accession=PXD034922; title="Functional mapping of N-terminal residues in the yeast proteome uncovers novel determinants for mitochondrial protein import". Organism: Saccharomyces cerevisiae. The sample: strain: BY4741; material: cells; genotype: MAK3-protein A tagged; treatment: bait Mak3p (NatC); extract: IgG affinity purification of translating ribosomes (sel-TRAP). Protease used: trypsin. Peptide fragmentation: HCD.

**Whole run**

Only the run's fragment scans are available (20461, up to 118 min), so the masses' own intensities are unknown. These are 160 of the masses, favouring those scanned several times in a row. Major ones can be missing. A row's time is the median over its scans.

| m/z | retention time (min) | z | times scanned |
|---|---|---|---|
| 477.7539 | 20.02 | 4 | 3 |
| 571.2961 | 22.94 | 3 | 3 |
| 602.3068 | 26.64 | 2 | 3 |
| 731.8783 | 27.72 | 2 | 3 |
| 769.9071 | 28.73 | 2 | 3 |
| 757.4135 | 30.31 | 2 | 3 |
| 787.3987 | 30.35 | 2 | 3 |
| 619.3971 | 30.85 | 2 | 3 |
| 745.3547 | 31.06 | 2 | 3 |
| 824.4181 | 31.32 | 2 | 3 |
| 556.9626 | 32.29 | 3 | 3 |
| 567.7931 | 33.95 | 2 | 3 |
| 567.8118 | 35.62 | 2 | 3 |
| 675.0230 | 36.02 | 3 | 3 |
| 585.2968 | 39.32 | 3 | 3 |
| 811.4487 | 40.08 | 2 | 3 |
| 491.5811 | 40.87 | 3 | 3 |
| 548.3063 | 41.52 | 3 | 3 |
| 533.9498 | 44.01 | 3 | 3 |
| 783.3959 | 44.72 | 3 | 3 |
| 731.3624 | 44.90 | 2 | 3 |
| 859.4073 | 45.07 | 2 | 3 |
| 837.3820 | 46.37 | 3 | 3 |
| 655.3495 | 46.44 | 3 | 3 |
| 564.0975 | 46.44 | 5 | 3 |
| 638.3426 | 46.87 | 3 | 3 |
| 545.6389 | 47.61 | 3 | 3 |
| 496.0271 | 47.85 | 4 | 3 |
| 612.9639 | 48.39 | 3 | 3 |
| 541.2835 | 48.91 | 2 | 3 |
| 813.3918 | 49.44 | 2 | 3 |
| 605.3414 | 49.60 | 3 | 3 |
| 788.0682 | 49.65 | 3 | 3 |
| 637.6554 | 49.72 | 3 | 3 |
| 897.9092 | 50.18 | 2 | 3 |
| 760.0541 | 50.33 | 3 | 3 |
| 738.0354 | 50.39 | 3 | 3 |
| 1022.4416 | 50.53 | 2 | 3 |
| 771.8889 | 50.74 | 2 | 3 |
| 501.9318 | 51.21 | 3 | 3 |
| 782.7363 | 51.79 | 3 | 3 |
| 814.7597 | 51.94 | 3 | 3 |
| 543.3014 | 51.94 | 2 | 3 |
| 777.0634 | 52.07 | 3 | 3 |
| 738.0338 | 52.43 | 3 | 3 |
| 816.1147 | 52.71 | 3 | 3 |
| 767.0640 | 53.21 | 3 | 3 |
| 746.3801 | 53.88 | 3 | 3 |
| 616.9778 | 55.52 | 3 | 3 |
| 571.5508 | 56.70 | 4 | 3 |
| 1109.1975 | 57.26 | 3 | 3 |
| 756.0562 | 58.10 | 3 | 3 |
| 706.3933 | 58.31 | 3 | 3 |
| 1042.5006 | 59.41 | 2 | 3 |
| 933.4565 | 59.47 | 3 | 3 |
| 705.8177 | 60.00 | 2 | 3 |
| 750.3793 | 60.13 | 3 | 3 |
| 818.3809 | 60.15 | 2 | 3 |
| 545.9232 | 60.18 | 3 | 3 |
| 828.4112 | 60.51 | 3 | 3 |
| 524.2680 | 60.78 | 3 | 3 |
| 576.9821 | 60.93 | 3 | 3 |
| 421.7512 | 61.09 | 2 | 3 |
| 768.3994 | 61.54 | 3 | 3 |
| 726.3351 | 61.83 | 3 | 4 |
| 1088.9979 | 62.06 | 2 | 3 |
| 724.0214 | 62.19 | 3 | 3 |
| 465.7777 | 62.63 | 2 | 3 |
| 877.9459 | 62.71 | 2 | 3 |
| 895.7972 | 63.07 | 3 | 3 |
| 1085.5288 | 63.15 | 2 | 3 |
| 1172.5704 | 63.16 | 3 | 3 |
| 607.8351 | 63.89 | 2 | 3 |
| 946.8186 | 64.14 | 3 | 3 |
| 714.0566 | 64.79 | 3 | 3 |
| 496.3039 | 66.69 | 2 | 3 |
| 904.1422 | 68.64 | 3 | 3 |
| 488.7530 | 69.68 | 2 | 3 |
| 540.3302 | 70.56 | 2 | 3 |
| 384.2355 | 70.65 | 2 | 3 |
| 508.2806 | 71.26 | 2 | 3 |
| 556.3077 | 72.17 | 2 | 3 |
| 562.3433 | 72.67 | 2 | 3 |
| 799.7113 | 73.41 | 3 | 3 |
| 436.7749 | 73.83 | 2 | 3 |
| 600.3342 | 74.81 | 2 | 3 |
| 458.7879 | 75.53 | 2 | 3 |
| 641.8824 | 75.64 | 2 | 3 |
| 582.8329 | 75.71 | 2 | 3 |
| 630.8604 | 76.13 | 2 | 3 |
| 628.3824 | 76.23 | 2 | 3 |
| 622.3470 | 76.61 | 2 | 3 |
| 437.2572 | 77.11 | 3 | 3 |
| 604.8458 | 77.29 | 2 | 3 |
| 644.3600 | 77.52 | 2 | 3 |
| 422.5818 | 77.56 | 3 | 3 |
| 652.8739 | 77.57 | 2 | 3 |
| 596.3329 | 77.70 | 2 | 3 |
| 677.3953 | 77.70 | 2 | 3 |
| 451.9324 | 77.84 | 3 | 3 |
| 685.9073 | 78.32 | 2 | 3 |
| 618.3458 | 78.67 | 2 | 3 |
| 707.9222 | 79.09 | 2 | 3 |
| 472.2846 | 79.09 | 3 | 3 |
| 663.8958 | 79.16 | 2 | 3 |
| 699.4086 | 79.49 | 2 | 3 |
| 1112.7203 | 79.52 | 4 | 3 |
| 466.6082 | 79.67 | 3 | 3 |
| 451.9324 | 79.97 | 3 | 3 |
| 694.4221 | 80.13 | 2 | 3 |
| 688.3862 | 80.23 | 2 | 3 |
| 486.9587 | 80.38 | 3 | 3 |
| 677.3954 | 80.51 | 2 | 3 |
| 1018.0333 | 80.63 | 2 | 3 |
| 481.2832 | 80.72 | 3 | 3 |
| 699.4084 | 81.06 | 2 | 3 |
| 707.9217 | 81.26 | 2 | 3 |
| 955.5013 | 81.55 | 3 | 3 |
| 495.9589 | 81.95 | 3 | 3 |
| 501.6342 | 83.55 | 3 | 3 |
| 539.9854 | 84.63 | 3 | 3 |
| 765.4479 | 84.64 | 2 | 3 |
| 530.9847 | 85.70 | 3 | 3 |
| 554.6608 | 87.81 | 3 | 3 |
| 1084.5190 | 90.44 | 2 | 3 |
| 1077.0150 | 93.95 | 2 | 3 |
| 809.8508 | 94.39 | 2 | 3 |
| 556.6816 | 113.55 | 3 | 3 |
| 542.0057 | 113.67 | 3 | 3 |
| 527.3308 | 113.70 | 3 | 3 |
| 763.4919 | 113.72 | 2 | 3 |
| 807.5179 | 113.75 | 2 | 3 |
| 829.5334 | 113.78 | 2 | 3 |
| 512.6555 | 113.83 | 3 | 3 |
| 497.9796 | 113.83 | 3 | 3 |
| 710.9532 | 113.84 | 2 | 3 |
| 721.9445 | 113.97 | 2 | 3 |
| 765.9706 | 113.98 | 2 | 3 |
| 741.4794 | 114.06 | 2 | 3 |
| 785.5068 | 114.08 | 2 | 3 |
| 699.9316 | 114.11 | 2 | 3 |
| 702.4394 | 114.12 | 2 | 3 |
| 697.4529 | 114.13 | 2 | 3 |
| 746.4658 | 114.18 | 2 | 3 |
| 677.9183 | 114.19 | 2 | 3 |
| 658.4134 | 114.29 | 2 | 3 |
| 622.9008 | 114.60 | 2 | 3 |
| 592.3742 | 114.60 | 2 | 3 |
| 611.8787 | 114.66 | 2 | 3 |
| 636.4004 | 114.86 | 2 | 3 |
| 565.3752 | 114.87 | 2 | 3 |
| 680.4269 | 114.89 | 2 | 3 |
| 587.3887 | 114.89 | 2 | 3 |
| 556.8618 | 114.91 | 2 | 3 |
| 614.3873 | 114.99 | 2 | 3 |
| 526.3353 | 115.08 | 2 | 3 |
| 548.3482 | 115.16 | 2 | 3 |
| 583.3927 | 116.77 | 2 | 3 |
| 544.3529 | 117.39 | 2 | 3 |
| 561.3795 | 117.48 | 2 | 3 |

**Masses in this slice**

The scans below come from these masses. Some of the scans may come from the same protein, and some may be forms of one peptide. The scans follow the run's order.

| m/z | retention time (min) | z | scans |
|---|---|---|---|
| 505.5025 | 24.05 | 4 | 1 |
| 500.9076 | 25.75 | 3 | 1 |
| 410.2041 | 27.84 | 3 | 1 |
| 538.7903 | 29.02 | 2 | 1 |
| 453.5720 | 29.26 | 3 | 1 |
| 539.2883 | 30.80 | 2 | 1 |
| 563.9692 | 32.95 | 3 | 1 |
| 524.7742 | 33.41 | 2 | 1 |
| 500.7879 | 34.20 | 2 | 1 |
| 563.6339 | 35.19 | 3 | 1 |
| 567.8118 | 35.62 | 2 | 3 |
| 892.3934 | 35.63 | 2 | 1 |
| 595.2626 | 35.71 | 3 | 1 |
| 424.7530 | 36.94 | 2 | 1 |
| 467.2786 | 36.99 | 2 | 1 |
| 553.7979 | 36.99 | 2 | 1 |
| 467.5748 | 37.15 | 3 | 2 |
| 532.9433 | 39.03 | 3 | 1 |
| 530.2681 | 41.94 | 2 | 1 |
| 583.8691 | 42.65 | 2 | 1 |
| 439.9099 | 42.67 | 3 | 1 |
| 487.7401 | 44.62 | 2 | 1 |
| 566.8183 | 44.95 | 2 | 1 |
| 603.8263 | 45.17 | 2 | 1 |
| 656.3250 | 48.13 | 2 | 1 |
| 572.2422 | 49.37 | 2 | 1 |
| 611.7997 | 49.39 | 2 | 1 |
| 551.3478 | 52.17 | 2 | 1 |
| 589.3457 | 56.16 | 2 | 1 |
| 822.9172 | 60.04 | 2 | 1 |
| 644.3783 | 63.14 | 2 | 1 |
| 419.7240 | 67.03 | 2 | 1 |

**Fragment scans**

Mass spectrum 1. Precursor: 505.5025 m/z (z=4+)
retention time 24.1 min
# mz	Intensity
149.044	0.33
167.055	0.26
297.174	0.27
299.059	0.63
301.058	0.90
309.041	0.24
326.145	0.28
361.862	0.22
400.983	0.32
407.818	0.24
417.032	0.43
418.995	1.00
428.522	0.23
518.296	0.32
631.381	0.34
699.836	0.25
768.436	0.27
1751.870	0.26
Peak labels:
y(4) 518.296
y(5) 631.381
y(6) 768.436
y(12)^2+ 699.836
b(3) 326.145
Call: STHVPVGDDQSQHLELTR 0.90
From: Tryptophan--tRNA ligase, mitochondrial (MSW1, P04803)

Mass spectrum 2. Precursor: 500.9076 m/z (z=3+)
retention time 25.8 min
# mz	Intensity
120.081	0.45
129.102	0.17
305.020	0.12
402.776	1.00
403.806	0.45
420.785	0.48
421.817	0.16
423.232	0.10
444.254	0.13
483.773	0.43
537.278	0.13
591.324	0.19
Peak labels:
y(3) 423.232
y(4) 537.278
b(4) 444.254
b(5) 591.324
b(2)-NH3^2+ 120.081
Call: RVTSFEEDNFTR 0.90
From: U3 small nucleolar ribonucleoprotein protein LCP5 (LCP5, P40079)

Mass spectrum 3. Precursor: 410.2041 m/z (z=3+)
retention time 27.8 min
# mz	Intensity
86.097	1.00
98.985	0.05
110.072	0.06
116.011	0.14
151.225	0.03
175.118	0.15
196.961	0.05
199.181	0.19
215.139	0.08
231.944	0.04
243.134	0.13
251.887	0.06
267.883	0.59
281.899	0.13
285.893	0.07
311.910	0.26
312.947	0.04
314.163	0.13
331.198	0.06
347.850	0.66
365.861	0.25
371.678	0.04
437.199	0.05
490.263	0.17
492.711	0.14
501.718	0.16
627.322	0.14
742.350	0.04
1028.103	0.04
Peak labels:
y(1) 175.118
y(4) 490.263
y(5) 627.322
y(5)^2+ 314.163
y(6) 742.350
y(6)^2+ 371.678
y(7)^2+ 437.199
y(8)^2+ 501.718
y(8)-H2O^2+ 492.711
a(2) 199.181
internal LE-CO 215.139
internal LE 243.134
immonium L/I 86.097
immonium H 110.072
Call: ILEMDHSLDR 0.99
From: Nonsense-mediated mRNA decay factor EBS1 (EBS1, Q03466)

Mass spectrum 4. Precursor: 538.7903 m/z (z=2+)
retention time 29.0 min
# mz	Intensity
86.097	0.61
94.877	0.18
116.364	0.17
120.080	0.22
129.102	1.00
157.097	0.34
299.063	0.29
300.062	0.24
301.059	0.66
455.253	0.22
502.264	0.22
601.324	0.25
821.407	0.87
Peak labels:
y(4) 502.264
y(5) 601.324
y(7) 821.407
b(2) 157.097
a(2) 129.102
Call: GVVGYVETPR 0.90
From: Large ribosomal subunit protein uL3 (RPL3, P14126)

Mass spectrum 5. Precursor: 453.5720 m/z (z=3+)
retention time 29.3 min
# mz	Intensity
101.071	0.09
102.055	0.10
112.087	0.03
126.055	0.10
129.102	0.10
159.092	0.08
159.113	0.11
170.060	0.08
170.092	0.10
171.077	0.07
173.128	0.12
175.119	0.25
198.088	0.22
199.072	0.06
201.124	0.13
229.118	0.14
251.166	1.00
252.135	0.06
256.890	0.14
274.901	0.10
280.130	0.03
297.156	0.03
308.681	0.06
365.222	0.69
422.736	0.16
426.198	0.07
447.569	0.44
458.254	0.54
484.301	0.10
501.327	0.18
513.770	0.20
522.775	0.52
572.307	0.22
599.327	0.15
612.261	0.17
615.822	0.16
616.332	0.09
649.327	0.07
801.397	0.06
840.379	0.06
Peak labels: no assignments
Call: unassigned

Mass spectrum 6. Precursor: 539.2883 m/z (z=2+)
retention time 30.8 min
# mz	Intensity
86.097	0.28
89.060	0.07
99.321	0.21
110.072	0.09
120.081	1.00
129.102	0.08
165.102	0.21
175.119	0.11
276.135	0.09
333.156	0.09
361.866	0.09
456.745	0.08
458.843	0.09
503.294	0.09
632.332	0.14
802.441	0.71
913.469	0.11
Peak labels:
y(1) 175.119
y(4) 503.294
y(5) 632.332
y(7) 802.441
b(2) 276.135
b(3) 333.156
y(8)-NH3 913.469
y(8)-H2O^2+ 456.745
immonium L/I 86.097
immonium F 120.081
Call: FQGLESQIR 0.99
From: Kinesin-like protein KIP2 (KIP2, P28743)

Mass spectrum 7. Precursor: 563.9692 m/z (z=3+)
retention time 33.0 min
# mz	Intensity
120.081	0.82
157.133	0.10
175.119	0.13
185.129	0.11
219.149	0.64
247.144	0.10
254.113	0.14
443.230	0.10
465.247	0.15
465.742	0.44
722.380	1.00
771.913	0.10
Peak labels:
y(1) 175.119
y(13)^2+ 722.380
y(14)^2+ 771.913
b(2) 247.144
b(8)^2+ 465.247
a(2) 219.149
immonium F 120.081
Call: FVSVRPNESIGESIR 0.90
From: DOCK-like protein 1 (DCK1, Q06409)

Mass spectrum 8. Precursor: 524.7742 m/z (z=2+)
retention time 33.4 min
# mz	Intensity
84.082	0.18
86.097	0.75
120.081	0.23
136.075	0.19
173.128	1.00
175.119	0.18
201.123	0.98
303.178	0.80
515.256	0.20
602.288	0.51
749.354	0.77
Peak labels:
y(1) 175.119
y(2) 303.178
y(4) 515.256
y(5) 602.288
y(6) 749.354
b(2) 201.123
a(2) 173.128
immonium L/I 86.097
immonium F 120.081
Call: SLVFSPDQR 0.99
From: Membrane-anchored lipid-binding protein SIP3 (SIP3, P38717)

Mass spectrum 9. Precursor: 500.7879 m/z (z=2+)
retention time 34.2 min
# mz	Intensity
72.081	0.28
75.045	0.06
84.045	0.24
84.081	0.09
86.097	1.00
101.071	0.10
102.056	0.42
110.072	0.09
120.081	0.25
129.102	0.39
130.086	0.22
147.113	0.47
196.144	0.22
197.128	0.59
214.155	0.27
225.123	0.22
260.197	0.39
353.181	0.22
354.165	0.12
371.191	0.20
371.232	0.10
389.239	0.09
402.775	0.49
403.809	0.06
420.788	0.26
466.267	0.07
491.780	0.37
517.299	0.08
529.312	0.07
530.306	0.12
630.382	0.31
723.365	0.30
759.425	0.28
Peak labels:
y(1) 147.113
y(2) 260.197
y(3) 389.239
y(4) 517.299
y(5) 630.382
y(6) 759.425
b(3) 371.191
y(1)-H2O 129.102
y(1)-NH3 130.086
y(3)-H2O 371.232
b(2)-NH3 225.123
b(3)-H2O 353.181
b(3)-NH3 354.165
b(4)-H2O 466.267
b(6)-H2O 723.365
a(1) 101.071
a(2) 214.155
prec-H2O^2+ 491.780
immonium E-H2O 84.045
immonium K-NH3 84.081
immonium L/I 86.097
immonium E 102.056
Call: QLELQELK 0.99
From: RNA cytidine acetyltransferase (KRE33, P53914)

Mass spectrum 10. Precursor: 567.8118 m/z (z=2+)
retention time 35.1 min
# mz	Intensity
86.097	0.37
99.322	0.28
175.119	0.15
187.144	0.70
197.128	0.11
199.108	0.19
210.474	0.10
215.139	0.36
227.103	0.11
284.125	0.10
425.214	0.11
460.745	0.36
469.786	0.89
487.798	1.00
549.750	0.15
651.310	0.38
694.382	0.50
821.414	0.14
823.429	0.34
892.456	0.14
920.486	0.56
Peak labels:
y(1) 175.119
y(3) 425.214
y(6) 694.382
y(7) 823.429
y(8) 920.486
y(8)^2+ 460.745
b(2) 215.139
b(2)-H2O 197.128
a(2) 187.144
internal PE-CO 199.108
internal PE 227.103
internal PEG 284.125
immonium L/I 86.097
Call: TIPEGIVYSR 0.99
From: Ribosome assembly factor MRT4 (MRT4, P33201)

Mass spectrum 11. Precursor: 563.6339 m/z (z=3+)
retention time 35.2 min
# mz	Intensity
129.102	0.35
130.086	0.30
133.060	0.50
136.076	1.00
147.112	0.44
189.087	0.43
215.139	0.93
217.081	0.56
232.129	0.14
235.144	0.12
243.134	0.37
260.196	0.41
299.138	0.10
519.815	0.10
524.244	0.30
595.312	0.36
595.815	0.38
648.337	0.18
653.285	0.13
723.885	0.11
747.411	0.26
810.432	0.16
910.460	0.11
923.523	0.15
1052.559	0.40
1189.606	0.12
Peak labels:
y(1) 147.112
y(2) 260.196
y(7) 810.432
y(8) 923.523
y(9) 1052.559
y(10)^2+ 595.312
y(13)^2+ 723.885
b(2) 243.134
y(1)-H2O 129.102
y(1)-NH3 130.086
a(2) 215.139
immonium Y 136.076
y(10)^2+ M+1 595.815
Call: IEASVHEISNSYVLK 0.99
From: U3 small nucleolar RNA-associated protein 10 (UTP10, P42945)

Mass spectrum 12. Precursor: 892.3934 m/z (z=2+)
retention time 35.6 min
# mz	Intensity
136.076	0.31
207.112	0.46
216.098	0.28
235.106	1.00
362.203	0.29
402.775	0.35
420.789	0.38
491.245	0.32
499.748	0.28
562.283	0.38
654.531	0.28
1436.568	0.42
Peak labels:
y(3) 362.203
y(4) 491.245
y(5) 562.283
y(12) 1436.568
b(2) 235.106
a(2) 207.112
internal SQ 216.098
immonium Y 136.076
Call: YAINDNSEEWAESQK 0.90
From: RNA cytidine acetyltransferase (KRE33, P53914)

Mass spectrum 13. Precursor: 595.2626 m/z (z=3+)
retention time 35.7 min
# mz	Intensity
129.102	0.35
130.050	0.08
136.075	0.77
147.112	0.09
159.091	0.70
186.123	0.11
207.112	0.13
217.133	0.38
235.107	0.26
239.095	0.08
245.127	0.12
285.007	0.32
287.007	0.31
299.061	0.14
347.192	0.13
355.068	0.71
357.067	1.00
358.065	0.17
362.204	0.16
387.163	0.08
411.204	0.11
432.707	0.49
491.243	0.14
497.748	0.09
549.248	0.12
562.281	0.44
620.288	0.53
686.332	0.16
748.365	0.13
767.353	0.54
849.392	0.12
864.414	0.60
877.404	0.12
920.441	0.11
The same neutral mass as scan 12, in a different charge state and at about the same time. The peaks in common include that scan's b(2), y(3), y(4) and y(5).
Peak labels:
y(1) 147.112
y(3) 362.204
y(4) 491.243
y(5) 562.281
y(6) 748.365
y(7) 877.404
b(2) 235.107
y(1)-H2O 129.102
a(2) 207.112
internal EWA 387.163
immonium Y 136.075
immonium W 159.091
Call: YAINDNSEEWAESQK 0.99
From: RNA cytidine acetyltransferase (KRE33, P53914)

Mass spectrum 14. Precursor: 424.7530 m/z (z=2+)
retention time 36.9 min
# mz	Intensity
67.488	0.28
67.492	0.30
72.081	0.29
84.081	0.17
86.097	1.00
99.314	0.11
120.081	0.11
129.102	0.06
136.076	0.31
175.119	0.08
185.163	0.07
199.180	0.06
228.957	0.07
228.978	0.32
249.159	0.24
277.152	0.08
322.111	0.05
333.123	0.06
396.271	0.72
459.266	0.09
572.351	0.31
Peak labels:
y(1) 175.119
y(4) 459.266
y(5) 572.351
b(2) 277.152
a(2) 249.159
immonium L/I 86.097
immonium Y 136.076
Call: IYLNLGR 0.85
From: DOCK-like protein 1 (DCK1, Q06409)

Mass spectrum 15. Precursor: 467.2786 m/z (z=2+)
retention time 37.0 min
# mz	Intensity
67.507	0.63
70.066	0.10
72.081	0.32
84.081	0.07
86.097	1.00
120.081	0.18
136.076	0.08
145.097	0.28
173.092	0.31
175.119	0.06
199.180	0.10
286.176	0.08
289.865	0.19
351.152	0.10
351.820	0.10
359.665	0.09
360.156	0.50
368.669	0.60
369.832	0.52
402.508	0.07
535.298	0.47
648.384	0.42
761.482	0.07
Peak labels:
y(1) 175.119
y(4) 535.298
y(5) 648.384
b(2) 173.092
b(3) 286.176
a(2) 145.097
immonium V 72.081
immonium L/I 86.097
immonium F 120.081
Call: TAIIFVNR 0.98
From: ATP-dependent RNA helicase DBP8 (DBP8, P38719)

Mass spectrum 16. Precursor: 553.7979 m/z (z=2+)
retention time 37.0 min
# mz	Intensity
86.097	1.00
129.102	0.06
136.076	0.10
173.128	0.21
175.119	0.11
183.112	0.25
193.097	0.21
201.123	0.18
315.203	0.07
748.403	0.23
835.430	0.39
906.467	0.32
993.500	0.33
Peak labels:
y(1) 175.119
y(6) 748.403
y(7) 835.430
y(8) 906.467
y(9) 993.500
b(2) 201.123
b(2)-H2O 183.112
a(2) 173.128
immonium L/I 86.097
Call: LSASSEMLLR 0.99
From: Nonsense-mediated mRNA decay factor EBS1 (EBS1, Q03466)

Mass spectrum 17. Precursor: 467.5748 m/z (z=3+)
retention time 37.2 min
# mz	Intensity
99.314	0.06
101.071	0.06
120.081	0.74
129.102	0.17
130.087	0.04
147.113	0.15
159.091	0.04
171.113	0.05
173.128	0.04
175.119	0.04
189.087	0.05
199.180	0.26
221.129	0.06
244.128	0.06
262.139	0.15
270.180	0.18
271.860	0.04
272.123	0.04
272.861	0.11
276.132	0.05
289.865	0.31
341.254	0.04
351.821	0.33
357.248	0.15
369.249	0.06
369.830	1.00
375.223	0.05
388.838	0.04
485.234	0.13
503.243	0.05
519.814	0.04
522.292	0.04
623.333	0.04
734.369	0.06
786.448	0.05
Peak labels:
y(1) 147.113
y(2) 262.139
y(3) 375.223
y(4) 522.292
y(5) 623.333
b(2) 244.128
b(5) 503.243
y(1)-H2O 129.102
y(1)-NH3 130.087
y(6)-NH3 734.369
b(5)-H2O 485.234
immonium Q 101.071
immonium F 120.081
Call: KDTASFQTFLDK 0.99
From: U3 small nucleolar RNA-associated protein 10 (UTP10, P42945)

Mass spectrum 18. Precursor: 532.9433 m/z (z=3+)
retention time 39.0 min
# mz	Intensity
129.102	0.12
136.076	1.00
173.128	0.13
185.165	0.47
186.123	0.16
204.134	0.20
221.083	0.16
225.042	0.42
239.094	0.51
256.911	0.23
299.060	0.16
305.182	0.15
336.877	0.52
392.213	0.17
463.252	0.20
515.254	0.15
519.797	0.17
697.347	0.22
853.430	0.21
Peak labels:
y(2) 204.134
y(3) 305.182
y(4) 392.213
y(5) 463.252
y(7) 697.347
y(1)-H2O 129.102
y(2)-H2O 186.123
immonium Y 136.076
Call: EDDKLVSLYAASTGK 0.90
From: BEM1-interacting protein 2 (BOI2, P39969)

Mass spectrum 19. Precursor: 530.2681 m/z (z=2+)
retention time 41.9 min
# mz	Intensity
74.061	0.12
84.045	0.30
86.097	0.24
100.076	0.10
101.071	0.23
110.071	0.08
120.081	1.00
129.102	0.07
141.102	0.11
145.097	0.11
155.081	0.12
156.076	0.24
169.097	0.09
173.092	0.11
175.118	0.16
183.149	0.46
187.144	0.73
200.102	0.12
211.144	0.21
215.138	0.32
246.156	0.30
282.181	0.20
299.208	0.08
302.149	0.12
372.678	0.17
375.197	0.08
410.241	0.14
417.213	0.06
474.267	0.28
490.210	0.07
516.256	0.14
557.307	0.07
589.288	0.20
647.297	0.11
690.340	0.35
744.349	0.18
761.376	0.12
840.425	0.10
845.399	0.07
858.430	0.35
Peak labels:
y(1) 156.076
y(5) 516.256
y(6) 647.297
y(7) 744.349
y(7)^2+ 372.678
y(8) 845.399
b(2) 215.138
a(1) 74.061
a(2) 187.144
internal PMGGF 490.210
immonium L/I 86.097
immonium H 110.071
immonium F 120.081
Call: TITPMGGFVH 0.99
From: Large ribosomal subunit protein uL3 (RPL3, P14126)

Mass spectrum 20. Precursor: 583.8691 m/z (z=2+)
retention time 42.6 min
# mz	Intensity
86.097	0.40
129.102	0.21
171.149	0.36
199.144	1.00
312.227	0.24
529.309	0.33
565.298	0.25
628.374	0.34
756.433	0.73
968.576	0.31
Peak labels:
y(5) 529.309
y(6) 628.374
y(7) 756.433
y(9) 968.576
b(2) 199.144
b(3) 312.227
a(2) 171.149
immonium L/I 86.097
Call: VVLVQVAVPSR 0.99
From: Alpha,alpha-trehalose-phosphate synthase [UDP-forming] 56 kDa subunit (TPS1, Q00764)

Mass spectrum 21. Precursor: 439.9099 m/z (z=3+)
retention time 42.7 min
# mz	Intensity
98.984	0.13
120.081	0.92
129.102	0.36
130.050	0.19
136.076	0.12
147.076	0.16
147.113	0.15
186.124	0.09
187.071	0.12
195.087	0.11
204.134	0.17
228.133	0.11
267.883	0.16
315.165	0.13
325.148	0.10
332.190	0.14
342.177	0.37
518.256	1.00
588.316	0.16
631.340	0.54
Peak labels:
y(1) 147.113
y(2) 204.134
y(3) 332.190
y(5) 518.256
y(6) 631.340
b(2) 228.133
b(3) 342.177
b(5) 588.316
y(1)-H2O 129.102
y(2)-H2O 186.124
y(3)-NH3 315.165
b(3)-NH3 325.148
internal GE 187.071
immonium F 120.081
Call: LNNVFVIGEQGK 0.99
From: Small ribosomal subunit protein eS4B (RPS4B, P0CX36)

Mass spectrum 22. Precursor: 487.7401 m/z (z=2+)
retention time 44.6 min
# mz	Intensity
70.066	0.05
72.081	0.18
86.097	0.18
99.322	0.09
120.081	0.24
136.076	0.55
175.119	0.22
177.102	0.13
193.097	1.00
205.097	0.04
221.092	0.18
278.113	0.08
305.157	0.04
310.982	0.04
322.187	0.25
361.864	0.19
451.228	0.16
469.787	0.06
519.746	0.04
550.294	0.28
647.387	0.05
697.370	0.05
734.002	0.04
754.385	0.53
Peak labels:
y(1) 175.119
y(2) 322.187
y(3) 451.228
y(4) 550.294
y(5) 697.370
y(6) 754.385
b(2) 221.092
b(3) 278.113
y(2)-NH3 305.157
a(2) 193.097
internal GF-CO 177.102
internal GF 205.097
immonium V 72.081
immonium F 120.081
immonium Y 136.076
Call: GYGFVEFR 0.99
From: Nucleolar protein 4 (NOP4, P37838)

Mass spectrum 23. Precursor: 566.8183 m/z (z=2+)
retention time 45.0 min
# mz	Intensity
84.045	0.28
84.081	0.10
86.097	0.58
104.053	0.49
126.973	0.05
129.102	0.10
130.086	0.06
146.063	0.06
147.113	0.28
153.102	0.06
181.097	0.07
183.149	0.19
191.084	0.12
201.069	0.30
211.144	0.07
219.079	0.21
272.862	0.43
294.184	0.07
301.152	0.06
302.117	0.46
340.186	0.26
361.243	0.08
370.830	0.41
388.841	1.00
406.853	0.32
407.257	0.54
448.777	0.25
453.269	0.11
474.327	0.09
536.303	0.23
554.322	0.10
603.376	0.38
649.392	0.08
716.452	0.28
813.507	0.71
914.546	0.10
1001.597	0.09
Peak labels:
y(1) 147.113
y(3) 361.243
y(4) 474.327
y(5) 603.376
y(6) 716.452
y(7) 813.507
y(7)^2+ 407.257
y(8) 914.546
y(9) 1001.597
b(2) 219.079
y(1)-H2O 129.102
y(1)-NH3 130.086
y(8)-H2O^2+ 448.777
b(2)-H2O 201.069
b(3)-H2O 302.117
a(2) 191.084
internal PI-CO 183.149
internal PI 211.144
internal PIE 340.186
internal PIEI 453.269
immonium E-H2O 84.045
immonium K-NH3 84.081
immonium L/I 86.097
immonium M 104.053
Call: MSTPIEITIK 0.99
From: Ubiquitin ligase-binding protein BUL1 (BUL1, P48524)

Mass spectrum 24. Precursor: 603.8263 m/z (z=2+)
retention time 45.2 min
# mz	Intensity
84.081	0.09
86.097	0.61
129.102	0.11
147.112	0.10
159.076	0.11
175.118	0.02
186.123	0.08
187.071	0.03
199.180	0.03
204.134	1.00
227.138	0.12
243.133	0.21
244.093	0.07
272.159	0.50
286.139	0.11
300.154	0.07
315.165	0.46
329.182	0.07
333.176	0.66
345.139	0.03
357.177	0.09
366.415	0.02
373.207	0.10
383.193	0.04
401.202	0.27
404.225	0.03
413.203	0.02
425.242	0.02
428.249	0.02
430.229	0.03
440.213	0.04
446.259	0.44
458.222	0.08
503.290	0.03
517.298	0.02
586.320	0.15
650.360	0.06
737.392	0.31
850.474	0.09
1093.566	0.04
Peak labels:
y(1) 175.118
y(3) 404.225
y(4) 503.290
y(5) 650.360
y(6) 737.392
y(7) 850.474
y(10) 1093.566
b(3) 286.139
b(4) 357.177
a(4) 329.182
internal GDA 244.093
internal AIS 272.159
internal DAI 300.154
immonium L/I 86.097
Call: IGDAISFVTQR 0.99
From: ATP-dependent RNA helicase DBP8 (DBP8, P38719)

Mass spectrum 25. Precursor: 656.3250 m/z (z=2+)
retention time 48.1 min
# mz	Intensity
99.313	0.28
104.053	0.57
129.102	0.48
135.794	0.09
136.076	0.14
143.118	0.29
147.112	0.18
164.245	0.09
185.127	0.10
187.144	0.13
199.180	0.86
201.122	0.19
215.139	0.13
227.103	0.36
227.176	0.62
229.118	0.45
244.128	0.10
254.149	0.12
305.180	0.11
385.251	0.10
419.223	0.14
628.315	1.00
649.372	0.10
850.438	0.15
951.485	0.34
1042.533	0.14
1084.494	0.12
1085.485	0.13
Peak labels:
y(1) 147.112
y(3) 305.180
y(4) 419.223
y(8) 850.438
y(9) 951.485
b(2) 229.118
y(1)-H2O 129.102
a(2) 201.122
immonium M 104.053
Call: LDMTGNFLNTGK via the M+1 peak 0.99
From: Membrane-anchored lipid-binding protein SIP3 (SIP3, P38717)

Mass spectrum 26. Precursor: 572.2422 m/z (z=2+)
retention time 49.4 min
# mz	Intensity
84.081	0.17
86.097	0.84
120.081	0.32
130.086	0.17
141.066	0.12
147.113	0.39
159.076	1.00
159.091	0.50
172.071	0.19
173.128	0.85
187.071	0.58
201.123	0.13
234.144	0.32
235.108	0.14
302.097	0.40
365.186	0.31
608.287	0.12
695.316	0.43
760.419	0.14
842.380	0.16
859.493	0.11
Peak labels:
y(1) 147.113
y(2) 234.144
y(3) 365.186
y(5) 608.287
y(6) 695.316
y(7) 842.380
b(2) 187.071
b(3) 302.097
y(1)-NH3 130.086
a(2) 159.076
internal FS 235.108
immonium K-NH3 84.081
immonium F 120.081
immonium W 159.091
Call: DADFSGWMSK 0.99
From: BEM1-interacting protein 2 (BOI2, P39969)

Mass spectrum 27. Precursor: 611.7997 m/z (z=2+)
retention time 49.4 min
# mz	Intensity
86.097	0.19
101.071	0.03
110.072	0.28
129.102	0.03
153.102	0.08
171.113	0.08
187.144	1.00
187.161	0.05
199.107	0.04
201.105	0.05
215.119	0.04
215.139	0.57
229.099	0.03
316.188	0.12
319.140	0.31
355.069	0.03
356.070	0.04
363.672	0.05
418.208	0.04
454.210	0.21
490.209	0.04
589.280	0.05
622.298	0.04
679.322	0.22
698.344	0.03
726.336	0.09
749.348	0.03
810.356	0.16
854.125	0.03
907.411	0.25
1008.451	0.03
Relative to scan 19, this peptide measures about 163.06 Da heavier. Recurring here: scan 19's b(2). Moved by the same mass, divided by the ion's charge: scan 19's y(1) to 319.140 (y(2) here), y(5) to 679.322 (y(6) here), y(6) to 810.356 (y(7) here), y(7) to 907.411 (y(8) here), y(7)^2+ to 454.210 (y(8)^2+ here).
Peak labels:
y(2) 319.140
y(3) 418.208
y(5) 622.298
y(6) 679.322
y(7) 810.356
y(8) 907.411
y(8)^2+ 454.210
y(9) 1008.451
b(2) 215.139
b(3) 316.188
a(2) 187.144
internal TP-CO 171.113
internal TP 199.107
internal PM-CO 201.105
internal PM 229.099
internal PMGGF 490.209
internal PMGGFV 589.280
immonium L/I 86.097
immonium H 110.072
Call: TITPMGGFVHY 0.99
From: Large ribosomal subunit protein uL3 (RPL3, P14126)

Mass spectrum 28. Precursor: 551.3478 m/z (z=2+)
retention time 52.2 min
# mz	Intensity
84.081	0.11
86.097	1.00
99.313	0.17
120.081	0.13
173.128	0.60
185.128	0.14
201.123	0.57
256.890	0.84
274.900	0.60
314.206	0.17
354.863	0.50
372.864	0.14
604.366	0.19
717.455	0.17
Peak labels:
y(6) 604.366
y(7) 717.455
b(2) 201.123
b(3) 314.206
a(2) 173.128
internal LA 185.128
immonium K-NH3 84.081
immonium L/I 86.097
Call: SLLALGTVISK 0.90
From: Kinesin-like protein KIP2 (KIP2, P28743)

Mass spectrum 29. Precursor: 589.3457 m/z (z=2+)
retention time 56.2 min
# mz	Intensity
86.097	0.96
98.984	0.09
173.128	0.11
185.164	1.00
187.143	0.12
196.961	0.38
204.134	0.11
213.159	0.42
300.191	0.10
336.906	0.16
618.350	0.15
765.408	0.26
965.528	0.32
Peak labels:
y(2) 204.134
y(6) 618.350
y(7) 765.408
y(9) 965.528
b(2) 213.159
b(3) 300.191
a(2) 185.164
immonium L/I 86.097
Call: VLSLFTEAIGK 0.99
From: U3 small nucleolar RNA-associated protein 10 (UTP10, P42945)

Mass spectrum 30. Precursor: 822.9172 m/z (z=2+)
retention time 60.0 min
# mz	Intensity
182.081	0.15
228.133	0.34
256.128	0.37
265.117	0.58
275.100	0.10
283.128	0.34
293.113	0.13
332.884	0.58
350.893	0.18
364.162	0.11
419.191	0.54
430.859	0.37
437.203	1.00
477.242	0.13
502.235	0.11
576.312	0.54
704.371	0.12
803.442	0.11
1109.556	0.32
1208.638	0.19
Peak labels:
y(1) 182.081
y(2) 283.128
y(4) 437.203
b(2) 293.113
b(9) 1109.556
b(10) 1208.638
y(4)-H2O 419.191
b(2)-H2O 275.100
b(4)-H2O 502.235
a(2) 265.117
internal LN 228.133
internal PGT 256.128
internal PEH 364.162
internal LPEH 477.242
internal PEHIV 576.312
Call: EYLNLPEHIVPGTY 0.90
From: Small ribosomal subunit protein eS10A (RPS10A, Q08745) (or a close relative)

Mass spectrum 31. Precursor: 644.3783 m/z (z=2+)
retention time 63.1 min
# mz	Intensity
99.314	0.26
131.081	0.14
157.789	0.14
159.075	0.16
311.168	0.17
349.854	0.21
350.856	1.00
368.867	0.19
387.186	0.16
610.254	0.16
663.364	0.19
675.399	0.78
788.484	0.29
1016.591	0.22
Peak labels:
y(7) 675.399
y(8) 788.484
y(10) 1016.591
b(2) 159.075
b(4) 387.186
a(2) 131.081
Call: ASLDLISAISAVK 0.90
From: Membrane-anchored lipid-binding protein SIP3 (SIP3, P38717)

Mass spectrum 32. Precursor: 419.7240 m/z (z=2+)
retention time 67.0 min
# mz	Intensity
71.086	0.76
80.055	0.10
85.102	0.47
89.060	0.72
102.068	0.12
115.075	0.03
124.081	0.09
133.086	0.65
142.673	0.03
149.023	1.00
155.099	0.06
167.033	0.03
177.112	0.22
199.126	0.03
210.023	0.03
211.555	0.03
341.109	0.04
Peak labels: no assignments
Call: unassigned

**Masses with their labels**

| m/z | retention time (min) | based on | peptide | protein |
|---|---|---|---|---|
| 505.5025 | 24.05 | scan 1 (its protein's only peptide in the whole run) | STHVPVGDDQSQHLELTR | MSW1 (rests on one peptide) |
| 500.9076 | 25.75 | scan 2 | RVTSFEEDNFTR | LCP5 |
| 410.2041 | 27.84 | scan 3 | ILEMDHSLDR | EBS1 |
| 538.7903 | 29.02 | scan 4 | GVVGYVETPR | RPL3 |
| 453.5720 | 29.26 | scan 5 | unlabelled | - |
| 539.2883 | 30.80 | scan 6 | FQGLESQIR | KIP2 |
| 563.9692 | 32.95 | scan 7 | FVSVRPNESIGESIR | DCK1 |
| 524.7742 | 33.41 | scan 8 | SLVFSPDQR | SIP3 |
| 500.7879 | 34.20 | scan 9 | QLELQELK | KRE33 |
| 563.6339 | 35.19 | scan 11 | IEASVHEISNSYVLK | UTP10 |
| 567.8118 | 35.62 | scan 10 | TIPEGIVYSR | MRT4 |
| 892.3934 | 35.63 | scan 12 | YAINDNSEEWAESQK | KRE33 |
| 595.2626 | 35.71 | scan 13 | YAINDNSEEWAESQK | KRE33 |
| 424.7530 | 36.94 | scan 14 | IYLNLGR | DCK1 |
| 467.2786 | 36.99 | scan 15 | TAIIFVNR | DBP8 |
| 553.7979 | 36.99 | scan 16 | LSASSEMLLR | EBS1 |
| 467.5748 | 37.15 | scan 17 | KDTASFQTFLDK | UTP10 |
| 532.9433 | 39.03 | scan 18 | EDDKLVSLYAASTGK | BOI2 |
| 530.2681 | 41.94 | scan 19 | TITPMGGFVH | RPL3 |
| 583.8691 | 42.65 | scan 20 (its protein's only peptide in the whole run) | VVLVQVAVPSR | TPS1 (rests on one peptide) |
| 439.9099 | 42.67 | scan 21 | LNNVFVIGEQGK | RPS4B |
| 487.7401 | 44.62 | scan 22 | GYGFVEFR | NOP4 |
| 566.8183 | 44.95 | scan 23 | MSTPIEITIK | BUL1 |
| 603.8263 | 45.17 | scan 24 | IGDAISFVTQR | DBP8 |
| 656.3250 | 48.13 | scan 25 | LDMTGNFLNTGK via the M+1 peak | SIP3 |
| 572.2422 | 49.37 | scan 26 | DADFSGWMSK | BOI2 |
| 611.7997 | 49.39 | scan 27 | TITPMGGFVHY | RPL3 |
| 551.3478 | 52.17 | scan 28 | SLLALGTVISK | KIP2 |
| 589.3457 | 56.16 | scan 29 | VLSLFTEAIGK | UTP10 |
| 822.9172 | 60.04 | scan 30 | EYLNLPEHIVPGTY | RPS10A (or a close relative) |
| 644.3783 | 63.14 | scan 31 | ASLDLISAISAVK | SIP3 |
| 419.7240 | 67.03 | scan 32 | unlabelled | - |

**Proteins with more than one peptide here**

- Scans 3 and 16: 2 peptides of Nonsense-mediated mRNA decay factor EBS1 (EBS1, Q03466). These scans cover residues 525-534 and 545-554 of its 884 residues.
- Scans 4, 19 and 27: 3 peptides of Large ribosomal subunit protein uL3 (RPL3, P14126). These scans cover residues 88-97 and 304-314 of its 387 residues.
- Scans 6 and 28: 2 peptides of Kinesin-like protein KIP2 (KIP2, P28743). These scans cover residues 394-404 and 618-626 of its 706 residues.
- Scans 7 and 14: 2 peptides of DOCK-like protein 1 (DCK1, Q06409). These scans cover residues 569-575 and 618-632 of its 1932 residues.
- Scans 8, 25 and 31: 3 peptides of Membrane-anchored lipid-binding protein SIP3 (SIP3, P38717). These scans cover residues 192-204, 585-593 and 838-849 of its 1229 residues.
- Scans 9, 12 and 13: 2 peptides of RNA cytidine acetyltransferase (KRE33, P53914). These scans cover residues 231-238 and 995-1009 of its 1056 residues.
- Scans 11, 17 and 29: 3 peptides of U3 small nucleolar RNA-associated protein 10 (UTP10, P42945). These scans cover residues 460-471, 494-504 and 1524-1538 of its 1769 residues.
- Scans 15 and 24: 2 peptides of ATP-dependent RNA helicase DBP8 (DBP8, P38719). These scans cover residues 256-263 and 351-361 of its 431 residues.
- Scans 18 and 26: 2 peptides of BEM1-interacting protein 2 (BOI2, P39969). These scans cover residues 768-777 and 825-839 of its 1040 residues.